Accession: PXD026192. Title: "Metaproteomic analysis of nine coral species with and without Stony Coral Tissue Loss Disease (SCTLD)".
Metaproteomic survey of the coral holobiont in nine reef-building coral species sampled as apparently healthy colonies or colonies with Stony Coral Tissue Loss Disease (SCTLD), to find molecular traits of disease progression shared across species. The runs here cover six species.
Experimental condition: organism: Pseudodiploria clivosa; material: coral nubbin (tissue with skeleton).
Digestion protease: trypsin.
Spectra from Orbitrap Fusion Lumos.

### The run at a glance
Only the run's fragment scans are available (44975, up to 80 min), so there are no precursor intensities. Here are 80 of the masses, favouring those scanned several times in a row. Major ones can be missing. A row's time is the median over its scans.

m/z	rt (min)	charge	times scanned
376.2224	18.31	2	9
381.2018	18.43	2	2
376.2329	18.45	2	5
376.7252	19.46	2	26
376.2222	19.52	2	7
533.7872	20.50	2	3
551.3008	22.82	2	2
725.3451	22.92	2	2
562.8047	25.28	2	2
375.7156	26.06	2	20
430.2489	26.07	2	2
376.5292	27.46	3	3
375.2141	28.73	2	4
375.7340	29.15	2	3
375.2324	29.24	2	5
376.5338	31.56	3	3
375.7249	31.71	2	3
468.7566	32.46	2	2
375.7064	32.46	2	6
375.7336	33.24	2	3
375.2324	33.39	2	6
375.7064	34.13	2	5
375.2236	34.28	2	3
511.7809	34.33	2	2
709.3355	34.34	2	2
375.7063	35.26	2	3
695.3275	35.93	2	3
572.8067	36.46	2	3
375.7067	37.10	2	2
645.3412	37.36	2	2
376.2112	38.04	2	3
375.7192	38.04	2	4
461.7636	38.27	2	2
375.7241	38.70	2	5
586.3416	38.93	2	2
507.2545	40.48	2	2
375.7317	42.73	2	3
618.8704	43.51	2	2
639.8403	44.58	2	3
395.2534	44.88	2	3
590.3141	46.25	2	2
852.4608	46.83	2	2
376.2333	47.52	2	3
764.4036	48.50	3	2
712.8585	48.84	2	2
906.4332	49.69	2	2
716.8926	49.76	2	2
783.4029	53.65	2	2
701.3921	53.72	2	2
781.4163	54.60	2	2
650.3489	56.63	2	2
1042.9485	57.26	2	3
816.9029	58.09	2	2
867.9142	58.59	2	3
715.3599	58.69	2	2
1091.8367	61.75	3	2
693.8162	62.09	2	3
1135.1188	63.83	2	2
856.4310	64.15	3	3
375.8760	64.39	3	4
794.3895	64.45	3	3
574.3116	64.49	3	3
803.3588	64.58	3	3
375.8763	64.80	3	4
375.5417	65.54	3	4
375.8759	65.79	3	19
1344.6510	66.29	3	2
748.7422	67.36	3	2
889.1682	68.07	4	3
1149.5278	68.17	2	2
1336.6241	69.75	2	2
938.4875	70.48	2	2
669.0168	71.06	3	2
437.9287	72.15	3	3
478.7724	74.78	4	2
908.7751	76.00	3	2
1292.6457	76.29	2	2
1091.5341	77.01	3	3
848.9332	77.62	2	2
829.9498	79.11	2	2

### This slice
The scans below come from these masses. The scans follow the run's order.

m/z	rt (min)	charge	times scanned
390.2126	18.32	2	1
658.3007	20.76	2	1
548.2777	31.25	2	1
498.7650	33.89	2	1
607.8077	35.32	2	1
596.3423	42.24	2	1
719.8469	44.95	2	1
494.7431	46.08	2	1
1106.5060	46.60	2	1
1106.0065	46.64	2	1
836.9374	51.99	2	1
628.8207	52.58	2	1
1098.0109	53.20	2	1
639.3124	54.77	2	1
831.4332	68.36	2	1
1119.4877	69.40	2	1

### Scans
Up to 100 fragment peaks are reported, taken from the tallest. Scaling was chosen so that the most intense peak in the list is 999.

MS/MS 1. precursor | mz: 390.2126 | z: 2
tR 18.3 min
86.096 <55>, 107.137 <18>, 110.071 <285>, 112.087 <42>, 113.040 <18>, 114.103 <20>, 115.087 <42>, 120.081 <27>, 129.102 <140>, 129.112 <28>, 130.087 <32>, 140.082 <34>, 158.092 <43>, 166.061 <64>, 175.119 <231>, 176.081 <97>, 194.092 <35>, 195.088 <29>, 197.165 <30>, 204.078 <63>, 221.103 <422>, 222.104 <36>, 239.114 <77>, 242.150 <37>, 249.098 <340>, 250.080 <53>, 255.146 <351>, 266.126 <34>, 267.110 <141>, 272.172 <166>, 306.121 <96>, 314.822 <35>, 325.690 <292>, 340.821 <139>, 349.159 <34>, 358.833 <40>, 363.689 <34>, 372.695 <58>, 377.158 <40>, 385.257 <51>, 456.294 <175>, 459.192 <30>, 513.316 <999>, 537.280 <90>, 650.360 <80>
Explained peaks: 175.119 (y1); 272.172 (y2); 385.257 (y3); 456.294 (y4); 513.316 (y5); 325.690 (y6^2+); 267.110 (b2); 158.092 (y1-17); 255.146 (y2-17); 249.098 (b2-18); 306.121 (b3-18); 377.158 (b4-18); 239.114 (a2); 195.088 (internal HG); 242.150 (internal GAI); 266.126 (internal HGA); 86.096 (Imm-L/I); 110.071 (Imm-H); 112.087 (Imm-R-17)
ID: EHGAIPR (50%); else EHGALPR (50%)
These differ only by I and L, which have the same mass.

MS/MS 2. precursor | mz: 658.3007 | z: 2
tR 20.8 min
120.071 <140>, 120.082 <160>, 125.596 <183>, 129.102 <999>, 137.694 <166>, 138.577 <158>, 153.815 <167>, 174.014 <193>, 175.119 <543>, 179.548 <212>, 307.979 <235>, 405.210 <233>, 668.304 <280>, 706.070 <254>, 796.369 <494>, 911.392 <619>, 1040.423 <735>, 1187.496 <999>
Explained peaks: 175.119 (y1); 668.304 (y5); 796.369 (y6); 911.392 (y7); 1040.423 (y8); 1187.496 (y9); 405.210 (b3); 120.082 (Imm-F)
ID: KFEDQSYQDR (99%)

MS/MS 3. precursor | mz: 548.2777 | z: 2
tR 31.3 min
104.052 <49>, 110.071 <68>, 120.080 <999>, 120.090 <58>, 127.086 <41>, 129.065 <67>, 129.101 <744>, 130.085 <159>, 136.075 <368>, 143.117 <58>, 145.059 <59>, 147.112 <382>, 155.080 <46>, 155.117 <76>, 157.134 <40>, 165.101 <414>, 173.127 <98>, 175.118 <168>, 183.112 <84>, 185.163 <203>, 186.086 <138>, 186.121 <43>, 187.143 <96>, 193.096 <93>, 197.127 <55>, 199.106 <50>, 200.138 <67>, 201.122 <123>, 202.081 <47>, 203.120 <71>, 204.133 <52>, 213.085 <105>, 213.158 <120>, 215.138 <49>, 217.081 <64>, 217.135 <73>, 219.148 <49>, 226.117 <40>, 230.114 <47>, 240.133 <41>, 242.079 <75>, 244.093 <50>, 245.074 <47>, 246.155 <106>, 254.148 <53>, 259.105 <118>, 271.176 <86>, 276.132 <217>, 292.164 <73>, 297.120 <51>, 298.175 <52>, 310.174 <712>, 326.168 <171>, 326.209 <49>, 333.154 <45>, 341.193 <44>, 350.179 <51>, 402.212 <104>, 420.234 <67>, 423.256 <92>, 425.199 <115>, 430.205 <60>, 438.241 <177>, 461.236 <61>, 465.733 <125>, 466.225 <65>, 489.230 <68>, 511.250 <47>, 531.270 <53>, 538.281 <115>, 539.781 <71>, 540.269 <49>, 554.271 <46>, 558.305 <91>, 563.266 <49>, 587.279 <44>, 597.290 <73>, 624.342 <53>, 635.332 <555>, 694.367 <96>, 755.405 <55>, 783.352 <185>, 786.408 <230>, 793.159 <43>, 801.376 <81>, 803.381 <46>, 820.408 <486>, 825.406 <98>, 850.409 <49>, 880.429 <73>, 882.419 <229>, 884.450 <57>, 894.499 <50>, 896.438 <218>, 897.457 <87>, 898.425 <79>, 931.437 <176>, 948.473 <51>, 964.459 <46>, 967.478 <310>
Explained peaks: 147.112 (y1); 310.174 (y2); 423.256 (y3); 538.281 (y4); 635.332 (y5); 820.408 (y7); 948.473 (y8); 276.132 (b2); 333.154 (b3); 129.101 (y1-18); 130.085 (y1-17); 292.164 (y2-18); 803.381 (y7-17); 465.733 (y8-18^2+); 466.225 (y8-17^2+); 259.105 (b2-17); 326.168 (internal PDI); 489.230 (internal PDIY); 120.080 (Imm-F); 136.075 (Imm-Y)
ID: FQGQPDIYK (99%)

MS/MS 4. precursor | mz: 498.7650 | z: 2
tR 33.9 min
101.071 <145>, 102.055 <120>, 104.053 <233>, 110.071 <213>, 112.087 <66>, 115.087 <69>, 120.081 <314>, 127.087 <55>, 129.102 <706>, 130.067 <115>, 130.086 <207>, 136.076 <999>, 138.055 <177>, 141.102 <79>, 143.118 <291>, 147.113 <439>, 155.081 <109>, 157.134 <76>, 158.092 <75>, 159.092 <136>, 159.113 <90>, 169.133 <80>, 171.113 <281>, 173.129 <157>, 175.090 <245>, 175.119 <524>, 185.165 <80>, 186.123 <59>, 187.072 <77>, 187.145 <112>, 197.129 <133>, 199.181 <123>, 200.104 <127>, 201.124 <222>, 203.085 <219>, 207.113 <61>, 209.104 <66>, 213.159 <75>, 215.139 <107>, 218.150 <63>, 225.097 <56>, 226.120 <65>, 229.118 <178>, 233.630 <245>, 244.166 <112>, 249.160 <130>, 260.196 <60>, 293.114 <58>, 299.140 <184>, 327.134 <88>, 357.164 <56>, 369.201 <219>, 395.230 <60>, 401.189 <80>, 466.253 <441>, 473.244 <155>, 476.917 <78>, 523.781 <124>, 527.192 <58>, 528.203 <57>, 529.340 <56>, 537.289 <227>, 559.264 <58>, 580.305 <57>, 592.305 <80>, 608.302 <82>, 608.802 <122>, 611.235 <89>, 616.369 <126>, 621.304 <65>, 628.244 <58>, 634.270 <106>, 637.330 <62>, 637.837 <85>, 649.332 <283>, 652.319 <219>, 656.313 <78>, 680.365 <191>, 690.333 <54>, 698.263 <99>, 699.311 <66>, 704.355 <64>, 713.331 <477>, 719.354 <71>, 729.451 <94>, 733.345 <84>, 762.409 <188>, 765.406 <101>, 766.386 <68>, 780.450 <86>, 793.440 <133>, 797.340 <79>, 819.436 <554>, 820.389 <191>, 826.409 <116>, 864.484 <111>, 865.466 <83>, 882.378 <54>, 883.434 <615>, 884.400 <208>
Explained peaks: 147.113 (y1); 395.230 (y3); 656.313 (y5); 713.331 (y6); 357.164 (y6^2+); 826.409 (y7); 883.434 (y8); 171.113 (b2); 129.102 (y1-18); 130.086 (y1-17); 592.305 (y5-64); 649.332 (y6-64); 819.436 (y8-64); 143.118 (a2); 104.053 (Imm-M); 120.081 (Imm-F)
ID: IGLGNM[+15.9949]TFK (85%); else none of these (15%)

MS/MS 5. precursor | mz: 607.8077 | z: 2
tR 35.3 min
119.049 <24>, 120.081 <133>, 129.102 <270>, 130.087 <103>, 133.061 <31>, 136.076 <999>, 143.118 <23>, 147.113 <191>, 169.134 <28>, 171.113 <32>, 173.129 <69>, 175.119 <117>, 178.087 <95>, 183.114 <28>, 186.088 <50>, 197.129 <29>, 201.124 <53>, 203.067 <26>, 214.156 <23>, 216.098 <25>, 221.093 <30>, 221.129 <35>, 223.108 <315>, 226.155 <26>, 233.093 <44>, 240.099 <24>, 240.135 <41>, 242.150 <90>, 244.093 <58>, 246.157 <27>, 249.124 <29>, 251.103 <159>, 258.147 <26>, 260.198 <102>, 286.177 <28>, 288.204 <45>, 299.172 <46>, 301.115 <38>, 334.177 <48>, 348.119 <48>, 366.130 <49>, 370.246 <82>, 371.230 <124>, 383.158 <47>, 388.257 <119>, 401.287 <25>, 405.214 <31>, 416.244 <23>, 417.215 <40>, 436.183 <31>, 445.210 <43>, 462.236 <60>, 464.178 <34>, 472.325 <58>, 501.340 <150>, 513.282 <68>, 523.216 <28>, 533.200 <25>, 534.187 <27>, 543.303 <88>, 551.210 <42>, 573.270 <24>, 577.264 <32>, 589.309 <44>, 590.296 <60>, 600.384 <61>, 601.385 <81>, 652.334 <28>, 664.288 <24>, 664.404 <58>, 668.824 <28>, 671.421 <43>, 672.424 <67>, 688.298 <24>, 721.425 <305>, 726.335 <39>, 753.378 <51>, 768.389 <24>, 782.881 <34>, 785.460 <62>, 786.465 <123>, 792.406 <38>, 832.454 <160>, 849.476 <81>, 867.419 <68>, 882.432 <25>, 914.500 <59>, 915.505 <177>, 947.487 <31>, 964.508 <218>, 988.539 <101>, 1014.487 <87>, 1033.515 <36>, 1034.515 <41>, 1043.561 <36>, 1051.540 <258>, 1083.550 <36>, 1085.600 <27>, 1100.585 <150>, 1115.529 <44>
Explained peaks: 147.113 (y1); 260.198 (y2); 388.257 (y3); 501.340 (y4); 664.404 (y5); 721.425 (y6); 849.476 (y7); 964.508 (y8); 1051.540 (y9); 251.103 (b2); 366.130 (b3); 551.210 (b5); 129.102 (y1-18); 130.087 (y1-17); 370.246 (y3-18); 371.230 (y3-17); 832.454 (y7-17); 947.487 (y8-17); 1034.515 (y9-17); 233.093 (b2-18); 348.119 (b3-18); 533.200 (b5-18); 534.187 (b5-17); 223.108 (a2); 523.216 (a5); 186.088 (internal QG); 203.067 (internal SN[+0.9840]); 214.156 (internal IQ-28); 216.098 (internal N[+0.9840]Q-28); 221.093 (internal GY); 242.150 (internal IQ); 244.093 (internal N[+0.9840]Q); 301.115 (internal N[+0.9840]QG); 334.177 (internal GYI); 405.214 (internal YIQ); 462.236 (internal QGYI); 464.178 (internal N[+0.9840]QGY); 136.076 (Imm-Y)
ID: YSN[+0.9840]QGYIQIK (99%)

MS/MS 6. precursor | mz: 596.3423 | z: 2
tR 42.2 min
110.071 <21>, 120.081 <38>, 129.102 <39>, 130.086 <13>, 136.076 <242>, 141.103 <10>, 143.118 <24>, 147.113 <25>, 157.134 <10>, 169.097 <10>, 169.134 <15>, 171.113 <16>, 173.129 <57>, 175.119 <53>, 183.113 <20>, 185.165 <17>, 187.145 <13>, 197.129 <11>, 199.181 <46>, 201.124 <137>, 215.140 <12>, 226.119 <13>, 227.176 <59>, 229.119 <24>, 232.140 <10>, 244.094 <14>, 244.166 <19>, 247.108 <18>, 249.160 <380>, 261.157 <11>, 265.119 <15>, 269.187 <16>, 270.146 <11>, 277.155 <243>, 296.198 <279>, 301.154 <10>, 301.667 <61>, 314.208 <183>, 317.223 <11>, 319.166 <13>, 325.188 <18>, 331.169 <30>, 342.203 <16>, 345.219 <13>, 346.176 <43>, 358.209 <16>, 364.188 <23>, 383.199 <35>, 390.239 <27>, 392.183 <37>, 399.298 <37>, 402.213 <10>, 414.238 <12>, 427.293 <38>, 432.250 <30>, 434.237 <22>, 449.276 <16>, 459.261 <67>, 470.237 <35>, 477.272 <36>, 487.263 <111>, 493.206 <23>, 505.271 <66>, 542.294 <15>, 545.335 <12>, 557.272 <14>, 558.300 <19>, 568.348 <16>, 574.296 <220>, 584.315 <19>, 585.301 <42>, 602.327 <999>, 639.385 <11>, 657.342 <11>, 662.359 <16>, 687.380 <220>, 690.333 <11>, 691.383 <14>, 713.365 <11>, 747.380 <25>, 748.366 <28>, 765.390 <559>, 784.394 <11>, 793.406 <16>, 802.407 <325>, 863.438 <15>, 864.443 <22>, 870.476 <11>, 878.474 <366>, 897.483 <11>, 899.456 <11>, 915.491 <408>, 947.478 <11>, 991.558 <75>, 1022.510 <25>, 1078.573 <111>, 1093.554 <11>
Explained peaks: 175.119 (y1); 232.140 (y2); 434.237 (y4); 505.271 (y5); 602.327 (y6); 301.667 (y6^2+); 765.390 (y7); 383.199 (y7^2+); 878.474 (y8); 991.558 (y9); 201.124 (b2); 314.208 (b3); 427.293 (b4); 487.263 (y5-18); 584.315 (y6-18); 585.301 (y6-17); 747.380 (y7-18); 748.366 (y7-17); 183.113 (b2-18); 296.198 (b3-18); 173.129 (a2); 399.298 (a4); 141.103 (internal PA-28); 169.097 (internal PA); 199.181 (internal IL-28); 227.176 (internal IL); 249.160 (internal LY-28); 270.146 (internal PAT); 277.155 (internal LY); 390.239 (internal ILY); 477.272 (internal SILY); 136.076 (Imm-Y)
ID: LSILYPATTGR (95%)

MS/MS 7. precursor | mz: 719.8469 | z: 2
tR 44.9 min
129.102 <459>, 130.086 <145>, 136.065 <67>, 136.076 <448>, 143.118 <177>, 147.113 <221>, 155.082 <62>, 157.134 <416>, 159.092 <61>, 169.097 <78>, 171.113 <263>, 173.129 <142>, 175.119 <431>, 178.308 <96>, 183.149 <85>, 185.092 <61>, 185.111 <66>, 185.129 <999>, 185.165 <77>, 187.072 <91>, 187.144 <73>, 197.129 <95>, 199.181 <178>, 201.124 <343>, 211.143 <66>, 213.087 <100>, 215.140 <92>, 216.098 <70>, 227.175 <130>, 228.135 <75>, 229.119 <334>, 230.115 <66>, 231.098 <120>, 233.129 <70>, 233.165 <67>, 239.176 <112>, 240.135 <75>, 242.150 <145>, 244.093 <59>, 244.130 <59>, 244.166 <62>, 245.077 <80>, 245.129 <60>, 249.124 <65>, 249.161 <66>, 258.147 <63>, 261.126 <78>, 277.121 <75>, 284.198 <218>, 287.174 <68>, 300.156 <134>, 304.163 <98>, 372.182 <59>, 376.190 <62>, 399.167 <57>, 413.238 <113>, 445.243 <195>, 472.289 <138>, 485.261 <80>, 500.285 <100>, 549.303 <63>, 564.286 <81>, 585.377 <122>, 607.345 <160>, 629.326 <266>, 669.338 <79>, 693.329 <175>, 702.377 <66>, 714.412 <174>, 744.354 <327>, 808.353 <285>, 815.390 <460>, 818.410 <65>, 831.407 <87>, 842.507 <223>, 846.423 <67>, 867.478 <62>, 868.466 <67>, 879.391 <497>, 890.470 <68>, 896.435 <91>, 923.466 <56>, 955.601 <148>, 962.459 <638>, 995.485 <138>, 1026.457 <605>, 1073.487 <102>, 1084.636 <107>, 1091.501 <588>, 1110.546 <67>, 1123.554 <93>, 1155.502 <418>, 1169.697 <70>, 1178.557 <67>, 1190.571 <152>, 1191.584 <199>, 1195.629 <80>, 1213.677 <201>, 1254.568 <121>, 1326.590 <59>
Explained peaks: no assignments
ID: no confident match

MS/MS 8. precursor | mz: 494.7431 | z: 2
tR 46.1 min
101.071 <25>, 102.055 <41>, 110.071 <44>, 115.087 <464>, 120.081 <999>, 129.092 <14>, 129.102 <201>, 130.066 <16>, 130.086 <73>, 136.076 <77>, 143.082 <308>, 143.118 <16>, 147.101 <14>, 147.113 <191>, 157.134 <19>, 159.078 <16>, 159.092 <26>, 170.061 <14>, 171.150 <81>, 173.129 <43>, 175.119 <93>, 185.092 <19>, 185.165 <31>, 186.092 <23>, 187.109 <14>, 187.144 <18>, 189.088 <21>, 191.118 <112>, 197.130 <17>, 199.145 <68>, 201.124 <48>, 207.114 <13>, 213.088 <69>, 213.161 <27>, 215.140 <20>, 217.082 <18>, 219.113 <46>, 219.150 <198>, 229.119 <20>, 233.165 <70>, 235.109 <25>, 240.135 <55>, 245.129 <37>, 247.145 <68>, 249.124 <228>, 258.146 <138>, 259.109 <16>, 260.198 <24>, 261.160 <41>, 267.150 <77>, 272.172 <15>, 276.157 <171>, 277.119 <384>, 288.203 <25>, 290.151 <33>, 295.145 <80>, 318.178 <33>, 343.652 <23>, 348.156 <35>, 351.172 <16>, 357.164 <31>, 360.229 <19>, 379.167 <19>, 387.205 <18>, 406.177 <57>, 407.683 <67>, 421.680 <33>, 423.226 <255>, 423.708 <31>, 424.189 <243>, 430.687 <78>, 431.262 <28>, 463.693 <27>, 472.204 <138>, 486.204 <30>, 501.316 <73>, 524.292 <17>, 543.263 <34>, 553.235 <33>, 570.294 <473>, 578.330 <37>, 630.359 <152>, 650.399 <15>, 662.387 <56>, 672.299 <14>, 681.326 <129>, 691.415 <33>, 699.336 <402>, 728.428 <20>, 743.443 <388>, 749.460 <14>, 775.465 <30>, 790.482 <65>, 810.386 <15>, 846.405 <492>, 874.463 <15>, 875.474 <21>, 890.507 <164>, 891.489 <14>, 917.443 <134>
Explained peaks: 147.113 (y1); 276.157 (y2); 423.226 (y3); 570.294 (y4); 699.336 (y5); 846.405 (y6); 423.708 (y6^2+); 917.443 (y7); 143.082 (b2); 290.151 (b3); 129.102 (y1-18); 130.086 (y1-17); 258.146 (y2-18); 681.326 (y5-18); 115.087 (a2); 191.118 (internal AF-28); 219.113 (internal AF); 249.124 (internal FE-28); 259.109 (internal FE-18); 267.150 (internal FF-28); 277.119 (internal FE); 295.145 (internal FF); 348.156 (internal AFE); 406.177 (internal FEF-18); 424.189 (internal FEF); 553.235 (internal EFFE); 102.055 (Imm-E); 120.081 (Imm-F)
ID: AAFEFFEK (99%)

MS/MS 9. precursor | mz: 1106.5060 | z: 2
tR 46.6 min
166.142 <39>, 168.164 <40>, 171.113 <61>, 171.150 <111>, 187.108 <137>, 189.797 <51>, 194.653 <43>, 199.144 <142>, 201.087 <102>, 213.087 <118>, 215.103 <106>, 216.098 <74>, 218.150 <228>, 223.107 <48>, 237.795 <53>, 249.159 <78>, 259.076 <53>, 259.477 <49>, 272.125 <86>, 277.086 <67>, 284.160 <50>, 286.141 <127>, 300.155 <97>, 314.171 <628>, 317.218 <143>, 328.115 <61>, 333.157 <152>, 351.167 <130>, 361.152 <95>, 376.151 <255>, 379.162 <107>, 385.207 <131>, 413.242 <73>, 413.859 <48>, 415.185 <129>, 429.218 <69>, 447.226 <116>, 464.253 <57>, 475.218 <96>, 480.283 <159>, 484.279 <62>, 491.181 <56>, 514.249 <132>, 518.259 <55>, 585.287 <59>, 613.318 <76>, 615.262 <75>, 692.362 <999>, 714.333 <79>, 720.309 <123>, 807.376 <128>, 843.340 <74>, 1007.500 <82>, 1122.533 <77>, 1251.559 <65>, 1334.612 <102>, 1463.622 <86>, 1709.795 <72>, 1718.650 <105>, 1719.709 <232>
Explained peaks: 218.150 (y2); 317.218 (y3); 480.283 (y4); 692.362 (y6); 1007.500 (y9); 1122.533 (y10); 1251.559 (y11); 199.144 (b2); 314.171 (b3); 413.242 (b4); 484.279 (b5); 613.318 (b6); 1334.612 (y12-64); 171.150 (a2); 171.113 (internal VA); 187.108 (internal VD-28); 201.087 (internal AE); 213.087 (internal DP); 215.103 (internal VD); 259.076 (internal EM[+15.9949]-18); 272.125 (internal AEA); 277.086 (internal EM[+15.9949]); 286.141 (internal DVA); 300.155 (internal VAE); 328.115 (internal DPD); 376.151 (internal PDY); 385.207 (internal VDVA); 415.185 (internal DVAE); 475.218 (internal PDYV)
ID: VVDVAEAEM[+15.9949]EN[+0.9840]SLDPDYVAK with an M+1 precursor (90%)

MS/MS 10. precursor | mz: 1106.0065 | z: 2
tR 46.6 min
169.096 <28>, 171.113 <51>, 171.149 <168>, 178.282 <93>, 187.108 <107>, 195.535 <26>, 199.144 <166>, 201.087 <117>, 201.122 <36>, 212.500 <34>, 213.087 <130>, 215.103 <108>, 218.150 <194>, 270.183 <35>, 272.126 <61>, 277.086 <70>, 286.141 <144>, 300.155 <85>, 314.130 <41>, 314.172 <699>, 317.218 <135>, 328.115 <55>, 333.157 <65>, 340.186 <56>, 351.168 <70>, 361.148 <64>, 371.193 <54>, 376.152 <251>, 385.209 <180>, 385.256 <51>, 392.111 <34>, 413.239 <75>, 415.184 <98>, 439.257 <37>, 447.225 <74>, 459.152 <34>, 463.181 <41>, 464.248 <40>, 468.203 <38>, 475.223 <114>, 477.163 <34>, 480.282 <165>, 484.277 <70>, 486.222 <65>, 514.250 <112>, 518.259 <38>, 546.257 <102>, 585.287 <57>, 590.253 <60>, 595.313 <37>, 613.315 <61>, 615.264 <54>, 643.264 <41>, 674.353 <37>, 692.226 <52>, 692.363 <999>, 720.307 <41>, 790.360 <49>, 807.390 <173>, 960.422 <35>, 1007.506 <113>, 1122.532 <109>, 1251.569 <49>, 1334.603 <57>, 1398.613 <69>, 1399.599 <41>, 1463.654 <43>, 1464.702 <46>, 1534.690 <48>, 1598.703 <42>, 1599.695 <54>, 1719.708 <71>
Explained peaks: 218.150 (y2); 317.218 (y3); 480.282 (y4); 595.313 (y5); 692.363 (y6); 807.390 (y7); 1007.506 (y9); 1122.532 (y10); 1251.569 (y11); 1398.613 (y12); 1598.703 (y14); 199.144 (b2); 314.172 (b3); 413.239 (b4); 484.277 (b5); 613.315 (b6); 201.122 (y2-17); 674.353 (y6-18); 790.360 (y7-17); 1463.654 (y13-64); 1534.690 (y14-64); 171.149 (a2); 171.113 (internal VA); 187.108 (internal VD-28); 201.087 (internal AE); 213.087 (internal DP); 215.103 (internal VD); 272.126 (internal AEA); 277.086 (internal EM[+15.9949]); 286.141 (internal DVA); 300.155 (internal VAE); 328.115 (internal DPD); 371.193 (internal VAEA); 376.152 (internal PDY); 385.209 (internal VDVA); 392.111 (internal M[+15.9949]EN[+0.9840]); 415.184 (internal DVAE); 477.163 (internal EAEM[+15.9949]); 546.257 (internal PDYVA); 1599.695 (y14 13C)
ID: VVDVAEAEM[+15.9949]EN[+0.9840]SLDPDYVAK (99%)

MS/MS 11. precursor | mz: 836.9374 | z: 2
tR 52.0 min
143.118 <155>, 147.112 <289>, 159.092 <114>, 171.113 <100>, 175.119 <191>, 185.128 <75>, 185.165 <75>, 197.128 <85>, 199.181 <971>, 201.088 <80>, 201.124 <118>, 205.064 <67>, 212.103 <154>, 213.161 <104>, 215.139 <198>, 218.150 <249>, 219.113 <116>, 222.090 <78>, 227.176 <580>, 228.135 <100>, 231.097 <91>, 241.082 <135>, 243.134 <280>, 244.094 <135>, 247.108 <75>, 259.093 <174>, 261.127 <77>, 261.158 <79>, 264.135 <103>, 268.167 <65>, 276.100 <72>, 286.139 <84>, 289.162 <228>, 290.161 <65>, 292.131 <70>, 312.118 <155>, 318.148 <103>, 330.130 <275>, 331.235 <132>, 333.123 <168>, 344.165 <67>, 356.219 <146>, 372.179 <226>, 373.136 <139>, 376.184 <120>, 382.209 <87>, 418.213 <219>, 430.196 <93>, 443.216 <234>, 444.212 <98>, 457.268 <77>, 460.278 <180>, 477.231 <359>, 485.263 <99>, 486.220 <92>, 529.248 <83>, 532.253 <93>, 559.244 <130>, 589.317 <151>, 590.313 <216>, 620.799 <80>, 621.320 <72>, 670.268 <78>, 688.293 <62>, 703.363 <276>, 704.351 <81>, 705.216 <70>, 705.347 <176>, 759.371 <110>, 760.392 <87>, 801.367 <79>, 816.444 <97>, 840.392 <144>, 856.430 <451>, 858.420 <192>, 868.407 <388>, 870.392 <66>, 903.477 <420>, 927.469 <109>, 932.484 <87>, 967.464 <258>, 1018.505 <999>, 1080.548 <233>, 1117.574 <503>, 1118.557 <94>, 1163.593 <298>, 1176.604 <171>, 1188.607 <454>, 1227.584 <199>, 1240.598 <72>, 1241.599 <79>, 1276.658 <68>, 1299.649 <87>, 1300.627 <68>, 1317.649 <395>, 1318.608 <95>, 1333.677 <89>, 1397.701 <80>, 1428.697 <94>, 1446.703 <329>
Explained peaks: 147.112 (y1); 218.150 (y2); 331.235 (y3); 460.278 (y4); 589.317 (y5); 703.363 (y6); 816.444 (y7); 903.477 (y8); 1018.505 (y9); 1117.574 (y10); 1188.607 (y11); 1317.649 (y12); 1446.703 (y13); 227.176 (b2); 356.219 (b3); 485.263 (b4); 201.124 (y2-17); 1299.649 (y12-18); 1300.627 (y12-17); 1428.697 (y13-18); 199.181 (a2); 457.268 (a4); 286.139 (internal AVD); 312.118 (internal EEA-18); 330.130 (internal EEA); 372.179 (internal LEE); 373.136 (internal NEE); 430.196 (internal DSLN); 443.216 (internal LEEA); 444.212 (internal SLNE); 486.220 (internal LNEE)
ID: ILEEAVDSLNEEIAK (99%)

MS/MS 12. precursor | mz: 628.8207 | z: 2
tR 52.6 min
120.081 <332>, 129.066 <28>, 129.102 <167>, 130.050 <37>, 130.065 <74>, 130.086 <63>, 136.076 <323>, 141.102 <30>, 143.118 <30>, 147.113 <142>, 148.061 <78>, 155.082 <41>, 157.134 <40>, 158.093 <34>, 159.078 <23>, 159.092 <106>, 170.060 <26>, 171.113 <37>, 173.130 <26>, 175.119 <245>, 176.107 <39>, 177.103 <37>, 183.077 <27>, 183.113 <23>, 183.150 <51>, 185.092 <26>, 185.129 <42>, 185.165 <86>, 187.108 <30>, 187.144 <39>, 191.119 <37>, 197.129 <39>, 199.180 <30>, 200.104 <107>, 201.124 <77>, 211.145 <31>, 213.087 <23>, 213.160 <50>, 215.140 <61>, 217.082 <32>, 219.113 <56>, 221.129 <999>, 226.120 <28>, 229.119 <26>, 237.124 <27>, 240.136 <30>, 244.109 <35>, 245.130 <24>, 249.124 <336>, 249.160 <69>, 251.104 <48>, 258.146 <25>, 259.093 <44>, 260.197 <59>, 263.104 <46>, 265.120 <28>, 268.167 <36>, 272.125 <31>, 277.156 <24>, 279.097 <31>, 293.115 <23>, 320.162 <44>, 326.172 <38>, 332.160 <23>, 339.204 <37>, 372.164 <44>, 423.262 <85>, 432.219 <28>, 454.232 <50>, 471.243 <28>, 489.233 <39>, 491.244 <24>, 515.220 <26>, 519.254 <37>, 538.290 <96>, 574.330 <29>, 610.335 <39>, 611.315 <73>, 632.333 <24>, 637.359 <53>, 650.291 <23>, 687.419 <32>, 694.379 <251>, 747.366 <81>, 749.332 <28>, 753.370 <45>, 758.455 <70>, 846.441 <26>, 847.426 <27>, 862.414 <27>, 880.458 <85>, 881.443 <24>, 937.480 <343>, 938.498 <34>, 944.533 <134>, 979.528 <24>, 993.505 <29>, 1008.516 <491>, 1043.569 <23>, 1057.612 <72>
Explained peaks: 147.113 (y1); 260.197 (y2); 423.262 (y3); 538.290 (y4); 637.359 (y5); 694.379 (y6); 880.458 (y7); 937.480 (y8); 1008.516 (y9); 249.124 (b2); 320.162 (b3); 129.102 (y1-18); 130.086 (y1-17); 432.219 (y7-17^2+); 221.129 (a2); 129.066 (internal AG); 191.119 (internal FA-28); 219.113 (internal FA); 244.109 (internal GW); 249.160 (internal YL-28); 251.104 (internal DY-28); 272.125 (internal GVD); 277.156 (internal YL); 279.097 (internal DY); 120.081 (Imm-F); 136.076 (Imm-Y); 159.092 (Imm-W)
ID: TFAGWGVDYLK (99%)

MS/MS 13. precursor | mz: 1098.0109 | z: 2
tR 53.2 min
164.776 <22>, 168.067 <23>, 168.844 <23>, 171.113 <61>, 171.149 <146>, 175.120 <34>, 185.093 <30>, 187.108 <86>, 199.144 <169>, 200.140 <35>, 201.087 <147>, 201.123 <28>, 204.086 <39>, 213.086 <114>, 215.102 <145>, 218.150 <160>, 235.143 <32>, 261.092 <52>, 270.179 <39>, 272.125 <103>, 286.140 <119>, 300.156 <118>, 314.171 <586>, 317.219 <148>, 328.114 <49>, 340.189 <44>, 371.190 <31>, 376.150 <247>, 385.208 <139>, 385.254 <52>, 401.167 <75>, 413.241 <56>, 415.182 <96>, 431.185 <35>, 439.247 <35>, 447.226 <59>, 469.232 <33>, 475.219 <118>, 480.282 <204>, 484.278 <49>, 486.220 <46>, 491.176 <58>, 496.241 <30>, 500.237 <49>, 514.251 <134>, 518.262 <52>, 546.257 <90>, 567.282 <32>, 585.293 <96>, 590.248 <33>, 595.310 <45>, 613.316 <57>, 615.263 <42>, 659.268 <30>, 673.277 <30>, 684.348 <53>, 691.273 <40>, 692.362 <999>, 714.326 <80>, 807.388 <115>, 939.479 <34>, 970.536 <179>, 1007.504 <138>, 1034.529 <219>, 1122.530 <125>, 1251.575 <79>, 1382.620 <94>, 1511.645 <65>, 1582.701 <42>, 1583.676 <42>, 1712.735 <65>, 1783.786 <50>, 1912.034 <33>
Relative to scan 10, this peptide measures about 15.99 Da lighter. Recurring here: that scan's y3, y4, y5, y6, y7, y9, y10 and y11. Moved by the same mass: that scan's y12 to 1382.620, y14 to 1582.701.
Explained peaks: 218.150 (y2); 317.219 (y3); 480.282 (y4); 595.310 (y5); 692.362 (y6); 807.388 (y7); 1007.504 (y9); 1122.530 (y10); 1251.575 (y11); 1382.620 (y12); 1511.645 (y13); 1582.701 (y14); 199.144 (b2); 314.171 (b3); 413.241 (b4); 484.278 (b5); 613.316 (b6); 684.348 (b7); 200.140 (y2-18); 201.123 (y2-17); 1583.676 (b15-17); 171.149 (a2); 171.113 (internal VA); 185.093 (internal DP-28); 187.108 (internal VD-28); 201.087 (internal AE); 213.086 (internal DP); 215.102 (internal VD); 261.092 (internal EM); 272.125 (internal AEA); 286.140 (internal DVA); 300.156 (internal VAE); 328.114 (internal DPD); 371.190 (internal VAEA); 376.150 (internal PDY); 385.208 (internal VDVA); 401.167 (internal AEAE); 415.182 (internal DVAE); 475.219 (internal PDYV); 491.176 (internal DPDY); 546.257 (internal PDYVA)
ID: VVDVAEAEMEN[+0.9840]SLDPDYVAK (99%)

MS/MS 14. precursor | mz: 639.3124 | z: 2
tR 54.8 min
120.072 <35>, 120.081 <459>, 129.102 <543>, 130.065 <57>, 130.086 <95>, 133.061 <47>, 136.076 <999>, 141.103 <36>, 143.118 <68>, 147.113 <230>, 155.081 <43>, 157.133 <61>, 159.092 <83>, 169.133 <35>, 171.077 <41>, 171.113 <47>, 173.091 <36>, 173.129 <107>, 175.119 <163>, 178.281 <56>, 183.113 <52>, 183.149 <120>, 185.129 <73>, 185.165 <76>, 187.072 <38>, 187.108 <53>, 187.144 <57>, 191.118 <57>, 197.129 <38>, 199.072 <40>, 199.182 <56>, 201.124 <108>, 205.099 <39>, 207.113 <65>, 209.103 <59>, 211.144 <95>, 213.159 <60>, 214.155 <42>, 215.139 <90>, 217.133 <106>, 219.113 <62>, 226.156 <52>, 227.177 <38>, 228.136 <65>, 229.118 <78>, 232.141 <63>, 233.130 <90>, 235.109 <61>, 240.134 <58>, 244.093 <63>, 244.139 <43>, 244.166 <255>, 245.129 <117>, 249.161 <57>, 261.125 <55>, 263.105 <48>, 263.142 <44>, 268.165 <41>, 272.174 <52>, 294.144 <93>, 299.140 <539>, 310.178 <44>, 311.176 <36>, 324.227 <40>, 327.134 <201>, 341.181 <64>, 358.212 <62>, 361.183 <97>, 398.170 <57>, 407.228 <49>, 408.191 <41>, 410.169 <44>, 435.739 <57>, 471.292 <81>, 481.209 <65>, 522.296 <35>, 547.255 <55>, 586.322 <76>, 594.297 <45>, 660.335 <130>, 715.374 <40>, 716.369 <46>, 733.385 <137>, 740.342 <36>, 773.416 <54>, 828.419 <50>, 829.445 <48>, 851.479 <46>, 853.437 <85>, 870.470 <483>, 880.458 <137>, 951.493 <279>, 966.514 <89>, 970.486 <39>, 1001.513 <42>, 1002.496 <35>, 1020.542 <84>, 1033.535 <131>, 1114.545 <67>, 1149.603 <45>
Explained peaks: 147.113 (y1); 244.166 (y2); 358.212 (y3); 471.292 (y4); 586.322 (y5); 733.385 (y6); 880.458 (y7); 951.493 (y8); 1114.545 (y9); 327.134 (b2); 398.170 (b3); 129.102 (y1-18); 130.086 (y1-17); 226.156 (y2-18); 341.181 (y3-17); 715.374 (y6-18); 716.369 (y6-17); 299.140 (a2); 410.169 (internal FFD); 481.209 (internal AFFD); 120.081 (Imm-F); 136.076 (Imm-Y)
ID: YYAFFDLNPK (99%)

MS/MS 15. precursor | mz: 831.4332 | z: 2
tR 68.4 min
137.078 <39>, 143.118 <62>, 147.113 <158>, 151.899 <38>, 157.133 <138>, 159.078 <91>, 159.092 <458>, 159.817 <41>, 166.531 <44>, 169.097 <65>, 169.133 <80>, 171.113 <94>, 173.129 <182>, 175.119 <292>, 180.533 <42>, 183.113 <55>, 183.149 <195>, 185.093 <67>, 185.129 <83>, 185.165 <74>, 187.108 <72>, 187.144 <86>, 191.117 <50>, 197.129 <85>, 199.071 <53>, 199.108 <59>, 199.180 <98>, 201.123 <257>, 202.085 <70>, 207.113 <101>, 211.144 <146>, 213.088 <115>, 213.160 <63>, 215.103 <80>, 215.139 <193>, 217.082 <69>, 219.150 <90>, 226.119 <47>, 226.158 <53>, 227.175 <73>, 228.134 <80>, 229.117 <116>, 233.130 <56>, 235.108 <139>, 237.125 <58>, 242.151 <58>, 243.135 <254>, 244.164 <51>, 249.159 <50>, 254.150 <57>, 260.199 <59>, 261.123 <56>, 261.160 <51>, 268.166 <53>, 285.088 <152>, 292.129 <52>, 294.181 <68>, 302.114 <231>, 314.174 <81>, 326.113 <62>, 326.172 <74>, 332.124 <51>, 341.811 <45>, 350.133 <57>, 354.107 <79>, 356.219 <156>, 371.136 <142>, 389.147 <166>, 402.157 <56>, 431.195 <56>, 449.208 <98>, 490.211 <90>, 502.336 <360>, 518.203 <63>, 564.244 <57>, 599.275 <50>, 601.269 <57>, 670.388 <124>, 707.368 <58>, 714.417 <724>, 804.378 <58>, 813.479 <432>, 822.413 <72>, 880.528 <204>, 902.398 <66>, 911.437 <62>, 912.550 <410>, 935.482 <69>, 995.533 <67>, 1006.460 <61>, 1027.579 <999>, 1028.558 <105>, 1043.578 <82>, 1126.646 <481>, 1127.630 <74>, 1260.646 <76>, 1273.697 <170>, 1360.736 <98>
Explained peaks: 175.119 (y1); 502.336 (y4); 714.417 (y6); 813.479 (y7); 912.550 (y8); 1027.579 (y9); 1126.646 (y10); 1273.697 (y11); 1360.736 (y12); 302.114 (b2); 389.147 (b3); 371.136 (b3-18); 518.203 (b4-18); 822.413 (prec-18^2+); 169.133 (internal VP-28); 185.093 (internal PD-28); 187.108 (internal VD-28); 187.144 (internal IT-28); 197.129 (internal VP); 199.180 (internal LI-28); 201.123 (internal DL-28); 207.113 (internal SF-28); 213.088 (internal PD); 215.103 (internal VD); 215.139 (internal IT); 227.175 (internal LI); 229.117 (internal DL); 235.108 (internal SF); 314.174 (internal VDV); 326.172 (internal PDL); 332.124 (internal DSF-18); 350.133 (internal DSF); 159.092 (Imm-W)
ID: WDSFVDVVPDLITR (99%)

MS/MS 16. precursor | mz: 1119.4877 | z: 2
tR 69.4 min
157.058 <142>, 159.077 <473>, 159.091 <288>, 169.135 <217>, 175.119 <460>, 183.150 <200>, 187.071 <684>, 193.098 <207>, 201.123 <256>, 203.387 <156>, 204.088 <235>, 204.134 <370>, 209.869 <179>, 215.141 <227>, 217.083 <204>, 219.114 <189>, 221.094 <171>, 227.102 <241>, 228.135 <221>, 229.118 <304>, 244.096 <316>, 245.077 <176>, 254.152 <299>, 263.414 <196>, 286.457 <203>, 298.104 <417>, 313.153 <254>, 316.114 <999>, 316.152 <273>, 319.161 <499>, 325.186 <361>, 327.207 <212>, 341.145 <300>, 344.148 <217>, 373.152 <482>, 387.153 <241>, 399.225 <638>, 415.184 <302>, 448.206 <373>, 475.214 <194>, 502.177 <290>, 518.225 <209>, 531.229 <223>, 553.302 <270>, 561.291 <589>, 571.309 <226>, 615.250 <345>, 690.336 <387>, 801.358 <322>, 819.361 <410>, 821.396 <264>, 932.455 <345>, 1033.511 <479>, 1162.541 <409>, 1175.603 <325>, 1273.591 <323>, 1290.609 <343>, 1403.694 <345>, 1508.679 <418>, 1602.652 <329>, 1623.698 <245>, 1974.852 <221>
Explained peaks: 204.134 (y2); 319.161 (y3); 448.206 (y4); 561.291 (y5); 690.336 (y6); 819.361 (y7); 932.455 (y8); 1033.511 (y9); 1162.541 (y10); 1290.609 (y11); 1508.679 (y13); 1623.698 (y14); 187.071 (b2); 316.114 (b3); 387.153 (b4); 502.177 (b5); 801.358 (y7-18); 1273.591 (y11-17); 298.104 (b3-18); 159.077 (a2); 201.123 (internal DL-28); 215.141 (internal TI); 217.083 (internal ED-28); 229.118 (internal DL); 245.077 (internal ED); 316.152 (internal LDS); 344.148 (internal DLD); 415.184 (internal ADLD)
ID: N[+0.9840]AEADLDSMQETIEELEDGK (98%)

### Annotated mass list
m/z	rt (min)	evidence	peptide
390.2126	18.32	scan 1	EHGAIPR (I or L uncertain)
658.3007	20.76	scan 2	KFEDQSYQDR
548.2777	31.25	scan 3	FQGQPDIYK
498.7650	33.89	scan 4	IGLGNM[+15.9949]TFK
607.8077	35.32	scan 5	YSN[+0.9840]QGYIQIK
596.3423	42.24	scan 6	LSILYPATTGR
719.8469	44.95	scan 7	no label
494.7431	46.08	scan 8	AAFEFFEK
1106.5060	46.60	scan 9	VVDVAEAEM[+15.9949]EN[+0.9840]SLDPDYVAK with an M+1 precursor
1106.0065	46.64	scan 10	VVDVAEAEM[+15.9949]EN[+0.9840]SLDPDYVAK
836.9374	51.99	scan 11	ILEEAVDSLNEEIAK
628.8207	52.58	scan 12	TFAGWGVDYLK
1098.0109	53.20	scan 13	VVDVAEAEMEN[+0.9840]SLDPDYVAK
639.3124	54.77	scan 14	YYAFFDLNPK
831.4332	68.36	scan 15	WDSFVDVVPDLITR
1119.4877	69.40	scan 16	N[+0.9840]AEADLDSMQETIEELEDGK